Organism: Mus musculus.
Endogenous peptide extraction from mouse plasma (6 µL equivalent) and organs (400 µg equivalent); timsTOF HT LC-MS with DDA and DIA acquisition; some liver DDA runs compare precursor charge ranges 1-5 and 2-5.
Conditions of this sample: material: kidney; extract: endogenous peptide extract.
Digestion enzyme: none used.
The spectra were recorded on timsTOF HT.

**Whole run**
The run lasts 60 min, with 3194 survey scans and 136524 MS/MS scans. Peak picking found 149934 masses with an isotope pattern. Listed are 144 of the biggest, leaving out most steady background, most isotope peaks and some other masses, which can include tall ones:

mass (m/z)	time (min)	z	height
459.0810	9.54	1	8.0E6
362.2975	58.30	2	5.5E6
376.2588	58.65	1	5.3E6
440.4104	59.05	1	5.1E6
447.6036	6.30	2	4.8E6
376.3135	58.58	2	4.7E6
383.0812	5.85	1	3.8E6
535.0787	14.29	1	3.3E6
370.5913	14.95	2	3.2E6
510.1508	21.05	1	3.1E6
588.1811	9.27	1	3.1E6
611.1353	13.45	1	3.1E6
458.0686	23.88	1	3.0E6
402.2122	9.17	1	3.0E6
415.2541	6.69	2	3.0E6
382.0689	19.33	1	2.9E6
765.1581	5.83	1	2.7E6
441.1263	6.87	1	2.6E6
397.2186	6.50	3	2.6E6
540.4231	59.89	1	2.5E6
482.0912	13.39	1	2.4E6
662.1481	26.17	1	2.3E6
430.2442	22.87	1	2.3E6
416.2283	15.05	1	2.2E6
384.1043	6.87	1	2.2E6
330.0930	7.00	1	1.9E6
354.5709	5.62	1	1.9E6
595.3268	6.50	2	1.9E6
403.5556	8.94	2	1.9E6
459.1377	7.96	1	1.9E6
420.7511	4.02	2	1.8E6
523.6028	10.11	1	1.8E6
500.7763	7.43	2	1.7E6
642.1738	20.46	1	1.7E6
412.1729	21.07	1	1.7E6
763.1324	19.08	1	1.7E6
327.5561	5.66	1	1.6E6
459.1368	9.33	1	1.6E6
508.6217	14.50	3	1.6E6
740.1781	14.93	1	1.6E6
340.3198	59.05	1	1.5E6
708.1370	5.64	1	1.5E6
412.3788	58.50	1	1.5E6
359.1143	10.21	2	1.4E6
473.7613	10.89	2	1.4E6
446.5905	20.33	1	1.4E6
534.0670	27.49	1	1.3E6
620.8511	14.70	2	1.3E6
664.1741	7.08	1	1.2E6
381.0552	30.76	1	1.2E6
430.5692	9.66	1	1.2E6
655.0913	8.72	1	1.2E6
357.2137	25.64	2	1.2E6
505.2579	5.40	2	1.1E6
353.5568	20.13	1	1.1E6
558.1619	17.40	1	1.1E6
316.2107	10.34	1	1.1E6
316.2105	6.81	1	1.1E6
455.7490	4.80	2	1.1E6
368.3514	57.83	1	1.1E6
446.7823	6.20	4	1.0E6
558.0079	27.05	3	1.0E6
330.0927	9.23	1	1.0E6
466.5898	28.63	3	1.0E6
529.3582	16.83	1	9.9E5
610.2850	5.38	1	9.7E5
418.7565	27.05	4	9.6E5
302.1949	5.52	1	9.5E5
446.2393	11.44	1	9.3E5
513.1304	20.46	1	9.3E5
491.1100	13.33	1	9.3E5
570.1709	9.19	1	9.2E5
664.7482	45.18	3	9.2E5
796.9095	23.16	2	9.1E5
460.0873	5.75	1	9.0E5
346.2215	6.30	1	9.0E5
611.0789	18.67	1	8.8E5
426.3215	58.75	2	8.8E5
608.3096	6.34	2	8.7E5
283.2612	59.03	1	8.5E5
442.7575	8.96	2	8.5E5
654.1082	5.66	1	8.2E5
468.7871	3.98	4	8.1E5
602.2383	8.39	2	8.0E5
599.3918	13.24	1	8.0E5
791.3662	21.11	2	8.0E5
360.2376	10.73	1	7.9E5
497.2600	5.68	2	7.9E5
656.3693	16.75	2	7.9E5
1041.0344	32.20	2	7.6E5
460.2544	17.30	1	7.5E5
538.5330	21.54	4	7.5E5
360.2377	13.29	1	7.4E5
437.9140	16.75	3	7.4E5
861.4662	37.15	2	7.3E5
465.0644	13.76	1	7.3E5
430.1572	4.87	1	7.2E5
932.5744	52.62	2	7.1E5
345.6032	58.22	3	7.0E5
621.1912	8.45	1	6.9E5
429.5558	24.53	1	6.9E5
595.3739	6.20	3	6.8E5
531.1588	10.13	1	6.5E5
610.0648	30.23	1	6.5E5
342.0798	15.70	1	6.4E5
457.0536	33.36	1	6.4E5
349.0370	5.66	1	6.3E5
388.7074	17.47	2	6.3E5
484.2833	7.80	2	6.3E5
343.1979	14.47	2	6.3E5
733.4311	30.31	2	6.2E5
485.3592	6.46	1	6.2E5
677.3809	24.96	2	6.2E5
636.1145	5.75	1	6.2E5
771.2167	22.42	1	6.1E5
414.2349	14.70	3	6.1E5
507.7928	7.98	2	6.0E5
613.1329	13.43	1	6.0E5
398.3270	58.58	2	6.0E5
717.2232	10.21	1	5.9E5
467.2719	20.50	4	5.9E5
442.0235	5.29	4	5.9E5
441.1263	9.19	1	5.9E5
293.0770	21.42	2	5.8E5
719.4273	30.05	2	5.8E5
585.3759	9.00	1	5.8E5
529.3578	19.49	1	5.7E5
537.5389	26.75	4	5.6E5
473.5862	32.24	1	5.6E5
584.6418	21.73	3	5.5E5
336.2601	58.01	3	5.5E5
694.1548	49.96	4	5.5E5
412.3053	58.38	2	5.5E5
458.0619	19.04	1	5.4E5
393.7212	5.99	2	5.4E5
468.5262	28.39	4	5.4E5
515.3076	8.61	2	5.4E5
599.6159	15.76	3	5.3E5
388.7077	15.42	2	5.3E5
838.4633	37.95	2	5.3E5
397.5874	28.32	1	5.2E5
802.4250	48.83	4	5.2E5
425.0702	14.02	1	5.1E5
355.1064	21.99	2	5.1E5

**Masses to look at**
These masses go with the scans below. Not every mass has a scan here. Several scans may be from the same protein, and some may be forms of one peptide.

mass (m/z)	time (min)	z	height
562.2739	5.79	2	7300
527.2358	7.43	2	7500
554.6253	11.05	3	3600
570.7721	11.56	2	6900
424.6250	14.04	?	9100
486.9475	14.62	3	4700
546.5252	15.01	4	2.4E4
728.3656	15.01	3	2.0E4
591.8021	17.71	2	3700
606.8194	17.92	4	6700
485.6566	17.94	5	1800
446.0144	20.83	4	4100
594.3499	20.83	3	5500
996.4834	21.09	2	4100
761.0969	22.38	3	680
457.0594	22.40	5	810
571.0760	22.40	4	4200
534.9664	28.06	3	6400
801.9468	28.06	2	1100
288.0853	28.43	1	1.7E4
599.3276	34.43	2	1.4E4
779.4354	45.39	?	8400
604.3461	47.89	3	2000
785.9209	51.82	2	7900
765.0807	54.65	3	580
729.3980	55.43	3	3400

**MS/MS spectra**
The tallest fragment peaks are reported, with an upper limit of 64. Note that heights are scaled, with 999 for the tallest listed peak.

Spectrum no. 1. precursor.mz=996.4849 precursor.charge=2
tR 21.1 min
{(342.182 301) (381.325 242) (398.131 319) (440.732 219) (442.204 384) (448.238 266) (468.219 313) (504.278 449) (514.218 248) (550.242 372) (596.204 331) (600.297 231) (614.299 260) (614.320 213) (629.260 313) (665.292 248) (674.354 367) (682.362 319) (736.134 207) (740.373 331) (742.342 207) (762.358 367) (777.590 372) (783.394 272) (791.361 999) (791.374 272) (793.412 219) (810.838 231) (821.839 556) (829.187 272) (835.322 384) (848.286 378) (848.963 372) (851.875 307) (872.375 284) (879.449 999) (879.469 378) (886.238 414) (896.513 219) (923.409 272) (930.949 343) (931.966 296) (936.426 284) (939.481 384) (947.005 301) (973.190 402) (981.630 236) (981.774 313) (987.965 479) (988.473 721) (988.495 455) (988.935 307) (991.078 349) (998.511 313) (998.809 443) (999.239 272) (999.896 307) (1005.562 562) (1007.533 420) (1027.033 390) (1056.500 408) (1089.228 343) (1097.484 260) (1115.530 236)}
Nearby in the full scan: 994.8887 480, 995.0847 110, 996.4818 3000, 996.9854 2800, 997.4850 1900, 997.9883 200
Ion assignments:
* 614.299 = y(5)
* 879.449 = y(8)
* 1007.533 = y(9)
* 504.278 = y(9)++
* 682.362 = y(12)++
* 931.966 = y(17)++
* 514.218 = b(5)
* 629.260 = b(6)
* 742.342 = b(7)
* 398.131 = b(4)-NH3
* 987.965 = p-NH3++
* 988.473 = p-NH3++ isotope
Ranked matches:
1. [+42.0106]-SNNGVDIQDKPPAPPMRN - probable, 90%
Source protein: Serine/threonine-protein kinase PAK 1 (Pak1, O88643)

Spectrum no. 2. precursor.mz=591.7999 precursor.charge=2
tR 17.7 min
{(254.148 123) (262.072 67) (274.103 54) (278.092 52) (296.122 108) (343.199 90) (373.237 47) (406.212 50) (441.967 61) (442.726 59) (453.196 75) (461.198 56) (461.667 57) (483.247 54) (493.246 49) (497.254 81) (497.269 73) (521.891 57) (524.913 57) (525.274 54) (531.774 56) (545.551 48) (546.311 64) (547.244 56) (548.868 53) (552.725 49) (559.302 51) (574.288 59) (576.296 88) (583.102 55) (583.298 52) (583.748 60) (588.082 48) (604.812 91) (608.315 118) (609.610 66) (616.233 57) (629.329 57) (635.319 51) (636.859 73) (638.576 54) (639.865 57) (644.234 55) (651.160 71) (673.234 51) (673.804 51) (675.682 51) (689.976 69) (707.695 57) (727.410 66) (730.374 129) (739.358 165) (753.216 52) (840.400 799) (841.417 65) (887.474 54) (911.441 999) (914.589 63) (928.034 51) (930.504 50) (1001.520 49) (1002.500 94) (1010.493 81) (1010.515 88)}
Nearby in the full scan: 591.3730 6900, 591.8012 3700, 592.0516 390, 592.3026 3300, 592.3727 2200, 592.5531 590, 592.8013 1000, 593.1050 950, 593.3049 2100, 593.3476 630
Ion assignments:
* 296.122 = y(2)
* 608.315 = y(5)
* 739.358 = y(6)
* 840.400 = y(7)
* 911.441 = y(8)
* 1010.515 = y(9)
* 343.199 = b(4)
* 887.474 = b(9)
* 1001.520 = b(10)
* 497.254 = y(9)-NH3++
* 254.148 = b(3)-H2O
* 583.298 = p-NH3++
Ranked matches:
1. ATVATMRGVNY - confident, 99%
Source protein: Conserved oligomeric Golgi complex subunit 7 (Cog7, Q3UM29)

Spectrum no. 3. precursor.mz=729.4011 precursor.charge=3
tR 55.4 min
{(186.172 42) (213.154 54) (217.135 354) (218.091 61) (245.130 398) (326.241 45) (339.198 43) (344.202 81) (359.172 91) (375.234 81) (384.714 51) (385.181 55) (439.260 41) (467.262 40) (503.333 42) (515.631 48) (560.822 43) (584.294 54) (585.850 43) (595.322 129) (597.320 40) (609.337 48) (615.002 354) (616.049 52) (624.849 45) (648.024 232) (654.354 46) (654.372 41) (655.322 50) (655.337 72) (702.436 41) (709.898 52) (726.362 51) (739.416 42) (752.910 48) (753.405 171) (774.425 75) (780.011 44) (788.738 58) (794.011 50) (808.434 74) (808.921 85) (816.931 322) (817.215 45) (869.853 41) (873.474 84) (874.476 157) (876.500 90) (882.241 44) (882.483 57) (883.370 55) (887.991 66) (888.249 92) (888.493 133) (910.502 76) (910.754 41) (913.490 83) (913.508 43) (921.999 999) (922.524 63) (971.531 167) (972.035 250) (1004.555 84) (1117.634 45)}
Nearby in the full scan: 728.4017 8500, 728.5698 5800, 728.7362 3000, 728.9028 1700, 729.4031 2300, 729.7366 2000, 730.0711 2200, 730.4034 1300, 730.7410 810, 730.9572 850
Ion assignments:
* 375.234 = y(3)
* 503.333 = y(4)
* 876.500 = y(7)
* 1004.555 = y(8)
* 1117.634 = y(9)
* 624.849 = y(10)++
* 752.910 = y(13)++
* 816.931 = y(14)++
* 873.474 = y(15)++
* 921.999 = y(16)++
* 615.002 = y(16)+++
* 971.531 = y(17)++
* 648.024 = y(17)+++
* 245.130 = b(2)
* 344.202 = b(3)
* 739.416 = b(7)
* 808.434 = y(14)-NH3++
* 913.490 = y(16)-NH3++
* 217.135 = a(2)
* 385.181 = int QGAQ
* 467.262 = int PLQGA
* 595.322 = int PLQGAQ
* 972.035 = y(17)++ isotope
Ranked matches:
1. MIVPLQGAQMLQMLEKSLR - confident, 99%
Source protein: Glycine N-acyltransferase (Glyat, Q91XE0)

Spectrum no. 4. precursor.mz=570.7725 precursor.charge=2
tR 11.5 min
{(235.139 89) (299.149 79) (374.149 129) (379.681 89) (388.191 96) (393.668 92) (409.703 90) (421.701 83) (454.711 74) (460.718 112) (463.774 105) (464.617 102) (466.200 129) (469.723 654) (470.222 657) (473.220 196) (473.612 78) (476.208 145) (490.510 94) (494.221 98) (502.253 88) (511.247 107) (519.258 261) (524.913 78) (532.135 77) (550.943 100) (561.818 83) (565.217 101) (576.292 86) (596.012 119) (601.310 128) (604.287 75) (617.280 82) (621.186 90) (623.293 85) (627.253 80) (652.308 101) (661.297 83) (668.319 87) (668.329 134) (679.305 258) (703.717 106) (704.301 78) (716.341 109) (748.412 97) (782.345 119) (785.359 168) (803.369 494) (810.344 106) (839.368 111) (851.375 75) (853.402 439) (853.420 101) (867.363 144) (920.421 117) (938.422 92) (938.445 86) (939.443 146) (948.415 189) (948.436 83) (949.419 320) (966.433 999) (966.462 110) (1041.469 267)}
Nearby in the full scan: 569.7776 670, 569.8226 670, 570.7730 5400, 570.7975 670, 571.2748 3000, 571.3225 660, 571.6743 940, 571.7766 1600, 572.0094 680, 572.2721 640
Ion assignments:
* 668.329 = y(6)
* 853.402 = y(8)
* 1041.469 = y(10)
* 473.220 = b(5)
* 601.310 = b(6)
* 716.341 = b(7)
* 803.369 = b(8)
* 966.433 = b(9)
* 785.359 = b(8)-H2O
* 948.415 = b(9)-H2O
* 949.419 = b(9)-NH3
* 938.445 = a(9)
* 374.149 = int GMGQ
* 494.221 = int KDSY
Ranked matches:
1. VGMGQKDSYVG - confident, 99%
Source protein: Actin, cytoplasmic 2 (Actg1, P63260) (or a close relative)

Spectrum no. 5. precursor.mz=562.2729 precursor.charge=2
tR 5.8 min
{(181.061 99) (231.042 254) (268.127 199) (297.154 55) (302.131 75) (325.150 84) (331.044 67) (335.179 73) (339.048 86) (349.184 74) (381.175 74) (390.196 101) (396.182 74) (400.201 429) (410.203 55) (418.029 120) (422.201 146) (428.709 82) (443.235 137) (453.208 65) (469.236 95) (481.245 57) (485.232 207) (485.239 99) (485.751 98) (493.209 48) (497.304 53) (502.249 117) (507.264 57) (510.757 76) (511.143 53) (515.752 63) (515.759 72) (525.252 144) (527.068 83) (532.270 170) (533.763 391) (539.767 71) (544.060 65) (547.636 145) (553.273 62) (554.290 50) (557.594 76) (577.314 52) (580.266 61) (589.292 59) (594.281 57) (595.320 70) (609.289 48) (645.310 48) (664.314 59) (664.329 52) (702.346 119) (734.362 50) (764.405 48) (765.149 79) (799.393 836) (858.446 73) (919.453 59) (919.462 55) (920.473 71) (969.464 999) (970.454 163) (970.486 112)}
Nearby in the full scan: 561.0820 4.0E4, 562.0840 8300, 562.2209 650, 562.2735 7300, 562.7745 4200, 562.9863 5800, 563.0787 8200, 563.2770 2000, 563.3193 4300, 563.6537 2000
Ion assignments: no ion series assigned
Ranked matches: none found

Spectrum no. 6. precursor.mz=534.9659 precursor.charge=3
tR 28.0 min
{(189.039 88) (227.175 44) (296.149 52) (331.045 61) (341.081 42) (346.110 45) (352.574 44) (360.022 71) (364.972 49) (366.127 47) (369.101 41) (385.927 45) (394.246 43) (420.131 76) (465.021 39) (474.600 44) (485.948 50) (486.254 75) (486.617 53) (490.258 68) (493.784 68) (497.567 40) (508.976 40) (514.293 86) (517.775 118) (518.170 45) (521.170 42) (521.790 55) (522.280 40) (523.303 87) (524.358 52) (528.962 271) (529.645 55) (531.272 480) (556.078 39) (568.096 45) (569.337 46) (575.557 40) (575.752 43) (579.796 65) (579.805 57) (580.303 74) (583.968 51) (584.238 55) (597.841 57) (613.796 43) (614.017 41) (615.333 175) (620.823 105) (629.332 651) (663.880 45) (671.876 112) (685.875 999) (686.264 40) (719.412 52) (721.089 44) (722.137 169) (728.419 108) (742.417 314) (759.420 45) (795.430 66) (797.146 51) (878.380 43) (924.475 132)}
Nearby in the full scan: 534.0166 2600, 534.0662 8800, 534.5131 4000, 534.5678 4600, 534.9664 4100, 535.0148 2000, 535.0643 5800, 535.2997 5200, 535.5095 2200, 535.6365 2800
Ion assignments:
* 517.775 = y(9)++
* 569.337 = b(5)
* 795.430 = b(7)
* 924.475 = b(8)
* 531.272 = b(9)++
* 579.796 = b(10)++
* 629.332 = b(11)++
* 685.875 = b(12)++
* 742.417 = b(13)++
* 671.876 = y(12)-H2O++
* 728.419 = y(13)-H2O++
* 620.823 = b(11)-NH3++
* 528.962 = p-H2O+++
* 227.175 = int LL
* 580.303 = b(10)++ isotope
Ranked matches:
1. ELRVAPEEHPVLLT - confident, 98%
Source protein: Actin, cytoplasmic 2 (Actg1, P63260) (or a close relative)

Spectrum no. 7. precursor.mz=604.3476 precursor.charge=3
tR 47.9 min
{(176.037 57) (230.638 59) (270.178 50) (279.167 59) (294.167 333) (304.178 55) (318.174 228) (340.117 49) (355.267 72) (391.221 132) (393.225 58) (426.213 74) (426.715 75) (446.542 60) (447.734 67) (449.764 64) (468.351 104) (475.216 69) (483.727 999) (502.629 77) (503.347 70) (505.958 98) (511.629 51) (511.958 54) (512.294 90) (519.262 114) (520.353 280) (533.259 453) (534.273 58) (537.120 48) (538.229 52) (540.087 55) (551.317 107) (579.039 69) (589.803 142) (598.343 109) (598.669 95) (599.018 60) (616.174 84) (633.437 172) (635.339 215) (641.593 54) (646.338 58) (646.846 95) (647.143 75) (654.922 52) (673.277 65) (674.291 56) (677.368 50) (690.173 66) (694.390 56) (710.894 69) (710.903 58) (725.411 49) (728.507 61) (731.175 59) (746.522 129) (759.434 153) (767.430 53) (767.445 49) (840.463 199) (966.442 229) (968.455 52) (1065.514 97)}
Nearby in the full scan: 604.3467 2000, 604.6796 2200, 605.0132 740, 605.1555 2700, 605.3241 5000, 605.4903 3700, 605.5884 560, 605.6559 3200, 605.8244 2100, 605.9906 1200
Ion assignments:
* 279.167 = y(2)
* 520.353 = y(4)
* 633.437 = y(5)
* 746.522 = y(6)
* 710.903 = y(12)++
* 759.434 = y(13)++
* 294.167 = b(2)
* 391.221 = b(3)
* 635.339 = b(5)
* 318.174 = b(5)++
* 426.213 = b(7)++
* 966.442 = b(8)
* 483.727 = b(8)++
* 1065.514 = b(9)
* 533.259 = b(9)++
* 589.803 = b(10)++
* 646.338 = b(11)++
* 840.463 = b(14)++
* 475.216 = b(8)-NH3++
* 598.343 = p-H2O+++
* 598.669 = p-NH3+++
* 468.351 = int LLKL
* 426.715 = b(7)++ isotope
Ranked matches:
1. RHPPFSEDVLLKLFL - confident, 99%
Source protein: Sorting nexin-8 (Snx8, Q8CFD4)

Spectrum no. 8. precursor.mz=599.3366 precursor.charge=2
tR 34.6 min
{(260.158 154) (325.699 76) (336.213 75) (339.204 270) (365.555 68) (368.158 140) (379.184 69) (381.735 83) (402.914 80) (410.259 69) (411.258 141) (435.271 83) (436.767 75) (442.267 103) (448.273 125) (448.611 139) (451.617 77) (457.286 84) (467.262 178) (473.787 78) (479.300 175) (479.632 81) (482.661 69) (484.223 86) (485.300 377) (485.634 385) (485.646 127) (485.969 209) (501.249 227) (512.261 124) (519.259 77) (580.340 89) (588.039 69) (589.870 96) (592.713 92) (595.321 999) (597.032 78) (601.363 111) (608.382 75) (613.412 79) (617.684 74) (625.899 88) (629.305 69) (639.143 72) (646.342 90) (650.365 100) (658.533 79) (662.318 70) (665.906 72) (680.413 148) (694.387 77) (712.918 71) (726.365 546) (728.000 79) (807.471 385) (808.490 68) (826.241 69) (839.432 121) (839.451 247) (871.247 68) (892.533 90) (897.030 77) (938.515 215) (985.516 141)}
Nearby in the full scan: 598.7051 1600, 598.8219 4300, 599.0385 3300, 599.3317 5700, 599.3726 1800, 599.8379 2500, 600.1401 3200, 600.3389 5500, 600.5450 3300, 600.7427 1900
Ion assignments:
* 260.158 = y(2)
* 519.259 = y(4)
* 985.516 = y(9)
* 608.382 = b(6)
* 807.471 = b(8)
* 938.515 = b(9)
* 501.249 = y(4)-H2O
Ranked matches:
1. IVPLQGAQMLQ - probable, 85%
Source protein: Glycine N-acyltransferase (Glyat, Q91XE0)

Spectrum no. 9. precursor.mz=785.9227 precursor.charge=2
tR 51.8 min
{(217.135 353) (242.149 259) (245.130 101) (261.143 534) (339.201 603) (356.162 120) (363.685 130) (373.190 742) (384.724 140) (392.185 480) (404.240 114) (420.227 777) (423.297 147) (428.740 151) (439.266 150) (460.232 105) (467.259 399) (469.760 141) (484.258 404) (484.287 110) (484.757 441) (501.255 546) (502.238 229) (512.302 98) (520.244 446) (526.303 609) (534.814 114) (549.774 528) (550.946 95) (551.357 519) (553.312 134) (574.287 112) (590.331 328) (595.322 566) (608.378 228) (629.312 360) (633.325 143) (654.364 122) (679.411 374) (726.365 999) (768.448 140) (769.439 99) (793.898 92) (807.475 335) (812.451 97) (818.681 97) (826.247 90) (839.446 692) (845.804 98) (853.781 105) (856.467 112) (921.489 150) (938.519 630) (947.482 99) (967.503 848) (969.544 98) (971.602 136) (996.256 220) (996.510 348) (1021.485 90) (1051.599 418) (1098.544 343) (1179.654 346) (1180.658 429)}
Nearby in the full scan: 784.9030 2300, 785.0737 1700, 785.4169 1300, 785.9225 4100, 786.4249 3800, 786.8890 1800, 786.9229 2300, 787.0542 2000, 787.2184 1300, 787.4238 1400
Against scan 8, this peptide measures about 373.17 Da heavier. The peaks in common include scan 8's b(6), b(8) and b(9). Moved by the same mass: that scan's y(2) to 633.325 (y(5) here).
Ion assignments:
* 261.143 = y(2)
* 392.185 = y(3)
* 520.244 = y(4)
* 633.325 = y(5)
* 423.297 = b(4)
* 551.357 = b(5)
* 608.378 = b(6)
* 679.411 = b(7)
* 807.475 = b(8)
* 938.519 = b(9)
* 1051.599 = b(10)
* 1179.654 = b(11)
* 502.238 = y(4)-H2O
* 921.489 = b(9)-NH3
* 339.201 = int PLQ
* 373.190 = int QML
* 467.259 = int PLQGA
* 595.322 = int PLQGAQ
* 1180.658 = b(11) isotope
Ranked matches:
1. IVPLQGAQMLQMLE - confident, 99%
Source protein: Glycine N-acyltransferase (Glyat, Q91XE0)

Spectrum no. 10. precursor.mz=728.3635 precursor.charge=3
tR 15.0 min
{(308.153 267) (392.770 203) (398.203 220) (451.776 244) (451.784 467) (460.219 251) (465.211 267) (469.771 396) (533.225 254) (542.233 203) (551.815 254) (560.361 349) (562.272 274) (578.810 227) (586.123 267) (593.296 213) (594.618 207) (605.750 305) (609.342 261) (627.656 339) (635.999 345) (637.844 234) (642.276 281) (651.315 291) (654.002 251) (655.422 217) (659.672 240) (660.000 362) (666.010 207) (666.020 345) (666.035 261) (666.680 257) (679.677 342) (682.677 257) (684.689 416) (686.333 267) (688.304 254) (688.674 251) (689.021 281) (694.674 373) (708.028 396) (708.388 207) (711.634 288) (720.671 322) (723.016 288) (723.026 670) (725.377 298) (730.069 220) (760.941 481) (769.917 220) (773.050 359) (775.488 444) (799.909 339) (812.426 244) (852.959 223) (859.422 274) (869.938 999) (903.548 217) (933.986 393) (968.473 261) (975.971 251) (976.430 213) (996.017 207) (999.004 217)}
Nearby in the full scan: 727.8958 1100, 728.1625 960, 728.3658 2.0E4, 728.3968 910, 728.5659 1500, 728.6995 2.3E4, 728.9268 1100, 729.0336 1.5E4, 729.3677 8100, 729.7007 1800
Ion assignments:
* 451.776 = y(8)++
* 551.815 = y(10)++
* 637.844 = y(12)++
* 812.426 = y(15)++
* 869.938 = y(16)++
* 933.986 = y(17)++
* 684.689 = y(19)+++
* 605.750 = b(11)++
* 975.971 = b(18)++
* 542.233 = b(5)-H2O
Ranked matches:
1. MGQKDSYVGDEAQSKRGILT - probable, 90%
Source protein: Actin, cytoplasmic 2 (Actg1, P63260) (or a close relative)

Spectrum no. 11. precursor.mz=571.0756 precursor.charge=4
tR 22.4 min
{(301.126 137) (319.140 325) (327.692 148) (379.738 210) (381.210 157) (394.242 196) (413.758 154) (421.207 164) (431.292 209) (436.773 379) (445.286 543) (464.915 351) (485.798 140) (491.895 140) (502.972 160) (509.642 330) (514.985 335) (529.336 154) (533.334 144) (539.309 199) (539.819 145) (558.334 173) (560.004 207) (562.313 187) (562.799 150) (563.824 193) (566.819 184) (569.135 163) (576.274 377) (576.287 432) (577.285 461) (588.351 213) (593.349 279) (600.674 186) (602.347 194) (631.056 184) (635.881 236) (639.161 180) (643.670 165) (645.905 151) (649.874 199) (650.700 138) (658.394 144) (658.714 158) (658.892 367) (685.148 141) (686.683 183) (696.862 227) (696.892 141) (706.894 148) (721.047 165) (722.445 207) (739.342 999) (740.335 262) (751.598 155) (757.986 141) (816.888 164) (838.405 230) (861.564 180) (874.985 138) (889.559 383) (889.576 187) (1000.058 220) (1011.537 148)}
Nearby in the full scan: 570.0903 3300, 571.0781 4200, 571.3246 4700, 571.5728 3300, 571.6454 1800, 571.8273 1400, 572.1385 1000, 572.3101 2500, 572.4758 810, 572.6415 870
Ion assignments:
* 319.140 = y(2)
* 576.274 = y(5)
* 739.342 = y(6)
* 838.405 = y(7)
* 696.862 = y(12)++
* 464.915 = y(12)+++
* 889.559 = b(7)
* 445.286 = b(7)++
* 558.334 = b(9)++
* 658.394 = b(11)++
* 722.445 = b(12)++
* 514.985 = b(13)+++
* 588.351 = b(15)+++
* 379.738 = b(6)-H2O++
* 436.773 = b(7)-NH3++
* 649.874 = b(11)-NH3++
* 861.564 = a(7)
* 566.819 = p-NH3++++
* 421.207 = int VYGT
Ranked matches:
1. KSLRKYLPESLKVYGTVYH - probable, 90%
Source protein: Glycine N-acyltransferase (Glyat, Q91XE0)

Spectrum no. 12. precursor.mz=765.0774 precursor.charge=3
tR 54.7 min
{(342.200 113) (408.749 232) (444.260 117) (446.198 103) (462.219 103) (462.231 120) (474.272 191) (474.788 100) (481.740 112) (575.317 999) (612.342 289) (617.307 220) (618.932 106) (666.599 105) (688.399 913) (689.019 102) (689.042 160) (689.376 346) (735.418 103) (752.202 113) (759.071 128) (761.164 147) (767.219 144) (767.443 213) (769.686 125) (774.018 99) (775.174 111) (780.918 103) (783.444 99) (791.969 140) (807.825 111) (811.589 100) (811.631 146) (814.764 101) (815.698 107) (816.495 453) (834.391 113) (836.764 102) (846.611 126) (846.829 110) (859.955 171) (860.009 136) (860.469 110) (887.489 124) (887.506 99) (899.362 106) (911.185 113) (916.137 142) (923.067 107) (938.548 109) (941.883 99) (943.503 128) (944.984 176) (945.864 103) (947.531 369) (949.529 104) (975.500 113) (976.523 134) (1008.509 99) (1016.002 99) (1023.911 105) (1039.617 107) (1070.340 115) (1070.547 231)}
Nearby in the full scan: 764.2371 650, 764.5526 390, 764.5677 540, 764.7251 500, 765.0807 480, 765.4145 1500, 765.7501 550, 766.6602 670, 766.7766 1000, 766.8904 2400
Ion assignments:
* 462.231 = y(4)
* 575.317 = y(5)
* 688.399 = y(6)
* 816.495 = y(7)
* 408.749 = y(7)++
* 947.531 = y(8)
* 474.272 = y(8)++
* 612.342 = y(10)++
* 976.523 = y(17)++
* 689.042 = y(18)+++
* 342.200 = b(3)
* 1070.547 = b(10)
* 617.307 = b(11)++
* 859.955 = b(15)++
* 759.071 = p-H2O+++
* 689.376 = y(18)+++ isotope
Ranked matches:
1. LDLAGRDLTDYLMKILTERG - probable, 90%
Source protein: Actin, cytoplasmic 2 (Actg1, P63260) (or a close relative)

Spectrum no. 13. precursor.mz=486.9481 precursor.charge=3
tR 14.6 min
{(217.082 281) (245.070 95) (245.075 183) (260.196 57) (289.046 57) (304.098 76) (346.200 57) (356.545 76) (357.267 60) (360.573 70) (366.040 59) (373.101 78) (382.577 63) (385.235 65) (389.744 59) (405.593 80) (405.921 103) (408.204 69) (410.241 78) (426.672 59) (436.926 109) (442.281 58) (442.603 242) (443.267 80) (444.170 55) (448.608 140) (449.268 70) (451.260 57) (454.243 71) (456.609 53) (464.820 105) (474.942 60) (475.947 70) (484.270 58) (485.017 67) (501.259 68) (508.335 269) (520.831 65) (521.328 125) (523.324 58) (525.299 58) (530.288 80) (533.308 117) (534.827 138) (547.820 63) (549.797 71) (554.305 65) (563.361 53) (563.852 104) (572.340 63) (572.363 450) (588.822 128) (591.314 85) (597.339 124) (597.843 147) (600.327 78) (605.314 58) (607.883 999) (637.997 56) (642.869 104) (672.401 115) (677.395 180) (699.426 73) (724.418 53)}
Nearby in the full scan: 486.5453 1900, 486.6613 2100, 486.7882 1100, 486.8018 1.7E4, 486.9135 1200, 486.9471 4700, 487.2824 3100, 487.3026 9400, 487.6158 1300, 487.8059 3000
Ion assignments:
* 260.196 = y(2)
* 464.820 = y(8)++
* 508.335 = y(9)++
* 572.363 = y(10)++
* 607.883 = y(11)++
* 405.593 = y(11)+++
* 672.401 = y(12)++
* 245.075 = b(2)
* 444.170 = b(4)
* 408.204 = b(7)++
* 549.797 = b(10)++
* 600.327 = b(11)++
* 563.361 = y(10)-H2O++
* 563.852 = y(10)-NH3++
* 591.314 = b(11)-H2O++
* 217.082 = a(2)
Ranked matches:
1. DEAQSKRGILTLK - confident, 99%
Source protein: Actin, cytoplasmic 2 (Actg1, P63260) (or a close relative)

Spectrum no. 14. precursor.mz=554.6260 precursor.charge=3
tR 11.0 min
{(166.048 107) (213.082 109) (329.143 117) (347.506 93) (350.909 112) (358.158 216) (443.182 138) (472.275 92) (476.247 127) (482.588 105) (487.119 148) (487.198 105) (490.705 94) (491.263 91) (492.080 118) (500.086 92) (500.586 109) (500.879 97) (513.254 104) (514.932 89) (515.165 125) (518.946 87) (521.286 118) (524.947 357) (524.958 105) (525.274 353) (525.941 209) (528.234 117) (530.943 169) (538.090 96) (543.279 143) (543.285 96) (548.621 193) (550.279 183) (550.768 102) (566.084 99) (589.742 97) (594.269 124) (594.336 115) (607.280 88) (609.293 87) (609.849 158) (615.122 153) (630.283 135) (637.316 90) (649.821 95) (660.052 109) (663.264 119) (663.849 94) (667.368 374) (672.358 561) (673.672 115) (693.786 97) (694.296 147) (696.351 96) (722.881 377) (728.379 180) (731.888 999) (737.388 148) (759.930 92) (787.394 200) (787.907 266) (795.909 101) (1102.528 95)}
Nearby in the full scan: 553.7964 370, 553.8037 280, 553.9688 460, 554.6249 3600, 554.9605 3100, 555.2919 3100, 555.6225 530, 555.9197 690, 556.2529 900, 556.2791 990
Ion assignments: no ion series assigned
Ranked matches: no confident match

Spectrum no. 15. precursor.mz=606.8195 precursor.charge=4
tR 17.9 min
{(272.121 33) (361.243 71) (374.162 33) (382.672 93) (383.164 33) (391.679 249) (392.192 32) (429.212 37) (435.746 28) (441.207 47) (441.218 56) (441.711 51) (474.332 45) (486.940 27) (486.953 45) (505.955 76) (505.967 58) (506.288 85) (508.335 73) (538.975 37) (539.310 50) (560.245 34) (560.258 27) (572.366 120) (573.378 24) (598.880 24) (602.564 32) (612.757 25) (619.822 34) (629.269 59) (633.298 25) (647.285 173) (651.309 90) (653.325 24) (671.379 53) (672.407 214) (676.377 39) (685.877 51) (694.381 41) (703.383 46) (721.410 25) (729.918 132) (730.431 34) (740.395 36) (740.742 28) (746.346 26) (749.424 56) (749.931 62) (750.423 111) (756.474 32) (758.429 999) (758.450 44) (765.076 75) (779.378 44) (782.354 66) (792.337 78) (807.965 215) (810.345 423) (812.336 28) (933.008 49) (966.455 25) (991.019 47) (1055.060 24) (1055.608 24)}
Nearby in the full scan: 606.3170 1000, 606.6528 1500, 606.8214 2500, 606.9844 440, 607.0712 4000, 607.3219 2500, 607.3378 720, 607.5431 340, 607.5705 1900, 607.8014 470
Compared with scan 10, this peptide measures about 241.18 Da heavier. Shifted by that mass, divided by the ion's charge: that scan's y(8)++ to 572.366 (y(10)++ here), y(10)++ to 672.407 (y(12)++ here), y(12)++ to 758.429 (y(14)++ here), y(15)++ to 933.008 (y(17)++ here), y(19)+++ to 765.076 (y(21)+++ here).
Ion assignments:
* 361.243 = y(3)
* 474.332 = y(4)
* 508.335 = y(9)++
* 572.366 = y(10)++
* 672.407 = y(12)++
* 729.918 = y(13)++
* 486.953 = y(13)+++
* 758.429 = y(14)++
* 505.955 = y(14)+++
* 807.965 = y(15)++
* 538.975 = y(15)+++
* 933.008 = y(17)++
* 703.383 = y(19)+++
* 765.076 = y(21)+++
* 560.245 = b(5)
* 647.285 = b(6)
* 810.345 = b(7)
* 598.880 = y(11)-H2O++
* 721.410 = y(13)-NH3++
* 749.424 = y(14)-H2O++
* 629.269 = b(6)-H2O
* 792.337 = b(7)-H2O
* 782.354 = a(7)
* 602.564 = p-NH3++++
* 429.212 = int GQKD
* 506.288 = y(14)+++ isotope
* 539.310 = y(15)+++ isotope
* 749.931 = y(14)-H2O++ isotope
Ranked matches:
1. MGQKDSYVGDEAQSKRGILTLK - confident, 99%
Source protein: Actin, cytoplasmic 2 (Actg1, P63260) (or a close relative)

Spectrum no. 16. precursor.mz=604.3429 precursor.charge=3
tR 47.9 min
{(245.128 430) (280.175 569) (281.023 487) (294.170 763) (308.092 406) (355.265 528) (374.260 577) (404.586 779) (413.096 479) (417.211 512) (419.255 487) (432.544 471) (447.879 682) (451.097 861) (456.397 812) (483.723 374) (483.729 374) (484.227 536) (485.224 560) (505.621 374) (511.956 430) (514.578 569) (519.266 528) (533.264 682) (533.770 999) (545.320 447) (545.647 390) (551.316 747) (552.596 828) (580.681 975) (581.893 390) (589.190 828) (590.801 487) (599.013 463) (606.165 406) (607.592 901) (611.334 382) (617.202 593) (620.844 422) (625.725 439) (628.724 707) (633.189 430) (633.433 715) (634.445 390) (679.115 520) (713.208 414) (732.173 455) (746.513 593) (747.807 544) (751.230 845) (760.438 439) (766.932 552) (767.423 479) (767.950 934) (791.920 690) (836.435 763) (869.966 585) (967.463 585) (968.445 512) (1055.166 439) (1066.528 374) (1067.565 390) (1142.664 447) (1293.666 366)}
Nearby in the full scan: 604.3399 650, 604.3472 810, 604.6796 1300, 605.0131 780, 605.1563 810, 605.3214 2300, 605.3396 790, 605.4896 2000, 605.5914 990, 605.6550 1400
The same precursor as scan 7 and at about the same time. Recurring here: scan 7's b(2), b(8)++, b(9)++, y(5) and y(6).
Ion assignments:
* 633.433 = y(5)
* 746.513 = y(6)
* 294.170 = b(2)
* 483.723 = b(8)++
* 533.264 = b(9)++
* 766.932 = b(13)++
* 417.211 = b(7)-H2O++
Ranked matches:
1. RHPPFSEDVLLKLFL - probable, 90%
Source protein: Sorting nexin-8 (Snx8, Q8CFD4)

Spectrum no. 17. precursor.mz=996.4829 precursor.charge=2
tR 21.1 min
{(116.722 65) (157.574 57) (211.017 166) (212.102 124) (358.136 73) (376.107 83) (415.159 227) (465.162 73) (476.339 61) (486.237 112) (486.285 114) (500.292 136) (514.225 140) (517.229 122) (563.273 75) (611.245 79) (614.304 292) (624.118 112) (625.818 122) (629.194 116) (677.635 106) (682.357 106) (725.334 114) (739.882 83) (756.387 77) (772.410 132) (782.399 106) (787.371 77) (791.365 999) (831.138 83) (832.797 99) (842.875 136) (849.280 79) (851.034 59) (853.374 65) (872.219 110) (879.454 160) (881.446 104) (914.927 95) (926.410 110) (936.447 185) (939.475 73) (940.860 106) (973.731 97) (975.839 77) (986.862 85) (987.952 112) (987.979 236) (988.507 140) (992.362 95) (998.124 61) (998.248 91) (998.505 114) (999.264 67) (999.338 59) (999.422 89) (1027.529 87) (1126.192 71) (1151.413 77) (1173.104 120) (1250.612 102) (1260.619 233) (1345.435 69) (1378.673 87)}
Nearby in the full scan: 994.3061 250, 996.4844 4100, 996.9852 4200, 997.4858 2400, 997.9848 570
The same precursor as scan 1 and at about the same time. Shared peaks include that scan's b(5), y(5), y(8) and y(12)++.
Ion assignments:
* 614.304 = y(5)
* 782.399 = y(7)
* 879.454 = y(8)
* 1250.612 = y(11)
* 625.818 = y(11)++
* 682.357 = y(12)++
* 739.882 = y(13)++
* 358.136 = b(3)
* 415.159 = b(4)
* 514.225 = b(5)
* 1378.673 = b(13)
* 611.245 = b(6)-H2O
* 853.374 = b(8)-NH3
* 987.979 = p-NH3++
Ranked matches:
1. [+42.0106]-SNNGVDIQDKPPAPPMRN - probable, 90%
Source protein: Serine/threonine-protein kinase PAK 1 (Pak1, O88643)

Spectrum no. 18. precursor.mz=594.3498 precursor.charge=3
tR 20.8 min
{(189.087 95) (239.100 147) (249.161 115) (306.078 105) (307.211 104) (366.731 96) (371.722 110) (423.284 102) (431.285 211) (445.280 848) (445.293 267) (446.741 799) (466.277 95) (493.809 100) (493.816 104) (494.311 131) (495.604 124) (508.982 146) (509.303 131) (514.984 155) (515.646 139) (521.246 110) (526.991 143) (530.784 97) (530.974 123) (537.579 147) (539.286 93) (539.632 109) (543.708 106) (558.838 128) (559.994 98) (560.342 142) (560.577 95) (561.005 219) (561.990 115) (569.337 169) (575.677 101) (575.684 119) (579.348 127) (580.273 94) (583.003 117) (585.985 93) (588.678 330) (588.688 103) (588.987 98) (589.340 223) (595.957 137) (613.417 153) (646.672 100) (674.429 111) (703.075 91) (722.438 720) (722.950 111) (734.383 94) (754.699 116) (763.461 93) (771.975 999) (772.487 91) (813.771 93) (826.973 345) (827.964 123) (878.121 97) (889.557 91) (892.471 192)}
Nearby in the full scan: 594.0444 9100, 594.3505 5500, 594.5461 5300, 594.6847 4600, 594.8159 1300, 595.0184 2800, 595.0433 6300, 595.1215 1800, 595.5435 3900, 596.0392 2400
Relative to scan 11, this peptide measures about 500.25 Da lighter. Shared peaks include that scan's b(7), b(7)++ and b(12)++. Shifted by that mass, divided by the ion's charge: scan 11's y(6) to 239.100 (y(2) here), y(12)++ to 446.741 (y(8)++ here).
Ion assignments:
* 239.100 = y(2)
* 579.348 = y(5)
* 892.471 = y(8)
* 446.741 = y(8)++
* 826.973 = y(14)++
* 613.417 = b(5)
* 307.211 = b(5)++
* 889.557 = b(7)
* 445.280 = b(7)++
* 493.809 = b(8)++
* 722.438 = b(12)++
* 771.975 = b(13)++
* 763.461 = b(13)-NH3++
* 588.678 = p-NH3+++
Ranked matches:
1. KSLRKYLPESLKVYG - confident, 99%
Source protein: Glycine N-acyltransferase (Glyat, Q91XE0)

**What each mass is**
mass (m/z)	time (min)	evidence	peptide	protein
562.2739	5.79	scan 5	unknown	-
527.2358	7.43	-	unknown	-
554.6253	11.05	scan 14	unknown	-
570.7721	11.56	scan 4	VGMGQKDSYVG	Actg1 (or a close relative)
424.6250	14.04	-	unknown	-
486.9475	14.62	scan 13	DEAQSKRGILTLK	Actg1 (or a close relative)
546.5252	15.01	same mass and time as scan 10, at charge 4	MGQKDSYVGDEAQSKRGILT	Actg1 (or a close relative)
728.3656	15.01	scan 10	MGQKDSYVGDEAQSKRGILT	Actg1 (or a close relative)
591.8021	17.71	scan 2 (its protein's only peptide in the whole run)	ATVATMRGVNY	Cog7 (rests on one peptide)
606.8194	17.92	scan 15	MGQKDSYVGDEAQSKRGILTLK	Actg1 (or a close relative)
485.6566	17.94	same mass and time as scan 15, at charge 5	MGQKDSYVGDEAQSKRGILTLK	Actg1 (or a close relative)
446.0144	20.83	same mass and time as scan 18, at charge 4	KSLRKYLPESLKVYG	Glyat
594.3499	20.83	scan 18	KSLRKYLPESLKVYG	Glyat
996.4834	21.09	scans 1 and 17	[+42.0106]-SNNGVDIQDKPPAPPMRN	Pak1
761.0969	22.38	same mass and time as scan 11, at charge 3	KSLRKYLPESLKVYGTVYH	Glyat
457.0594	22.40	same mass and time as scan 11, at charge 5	KSLRKYLPESLKVYGTVYH	Glyat
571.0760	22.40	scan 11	KSLRKYLPESLKVYGTVYH	Glyat
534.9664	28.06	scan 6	ELRVAPEEHPVLLT	Actg1 (or a close relative)
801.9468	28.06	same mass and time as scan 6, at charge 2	ELRVAPEEHPVLLT	Actg1 (or a close relative)
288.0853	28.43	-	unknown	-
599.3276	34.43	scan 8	IVPLQGAQMLQ	Glyat
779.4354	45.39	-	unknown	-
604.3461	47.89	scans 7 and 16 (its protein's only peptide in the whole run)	RHPPFSEDVLLKLFL	Snx8 (rests on one peptide)
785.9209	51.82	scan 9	IVPLQGAQMLQMLE	Glyat
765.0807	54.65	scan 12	LDLAGRDLTDYLMKILTERG	Actg1 (or a close relative)
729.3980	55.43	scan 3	MIVPLQGAQMLQMLEKSLR	Glyat

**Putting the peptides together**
- Scans 3, 8, 9, 11 and 18: 5 peptides of Glycine N-acyltransferase (Glyat, Q91XE0). These scans cover residues 1-34 of its 296 residues.
- Scans 4, 6, 10, 12, 13 and 15: 6 peptides of Actin, cytoplasmic 2 (Actg1, P63260). These scans cover residues 45-68, 93-106 and 178-197 of its 375 residues. Each could also come from a close relative.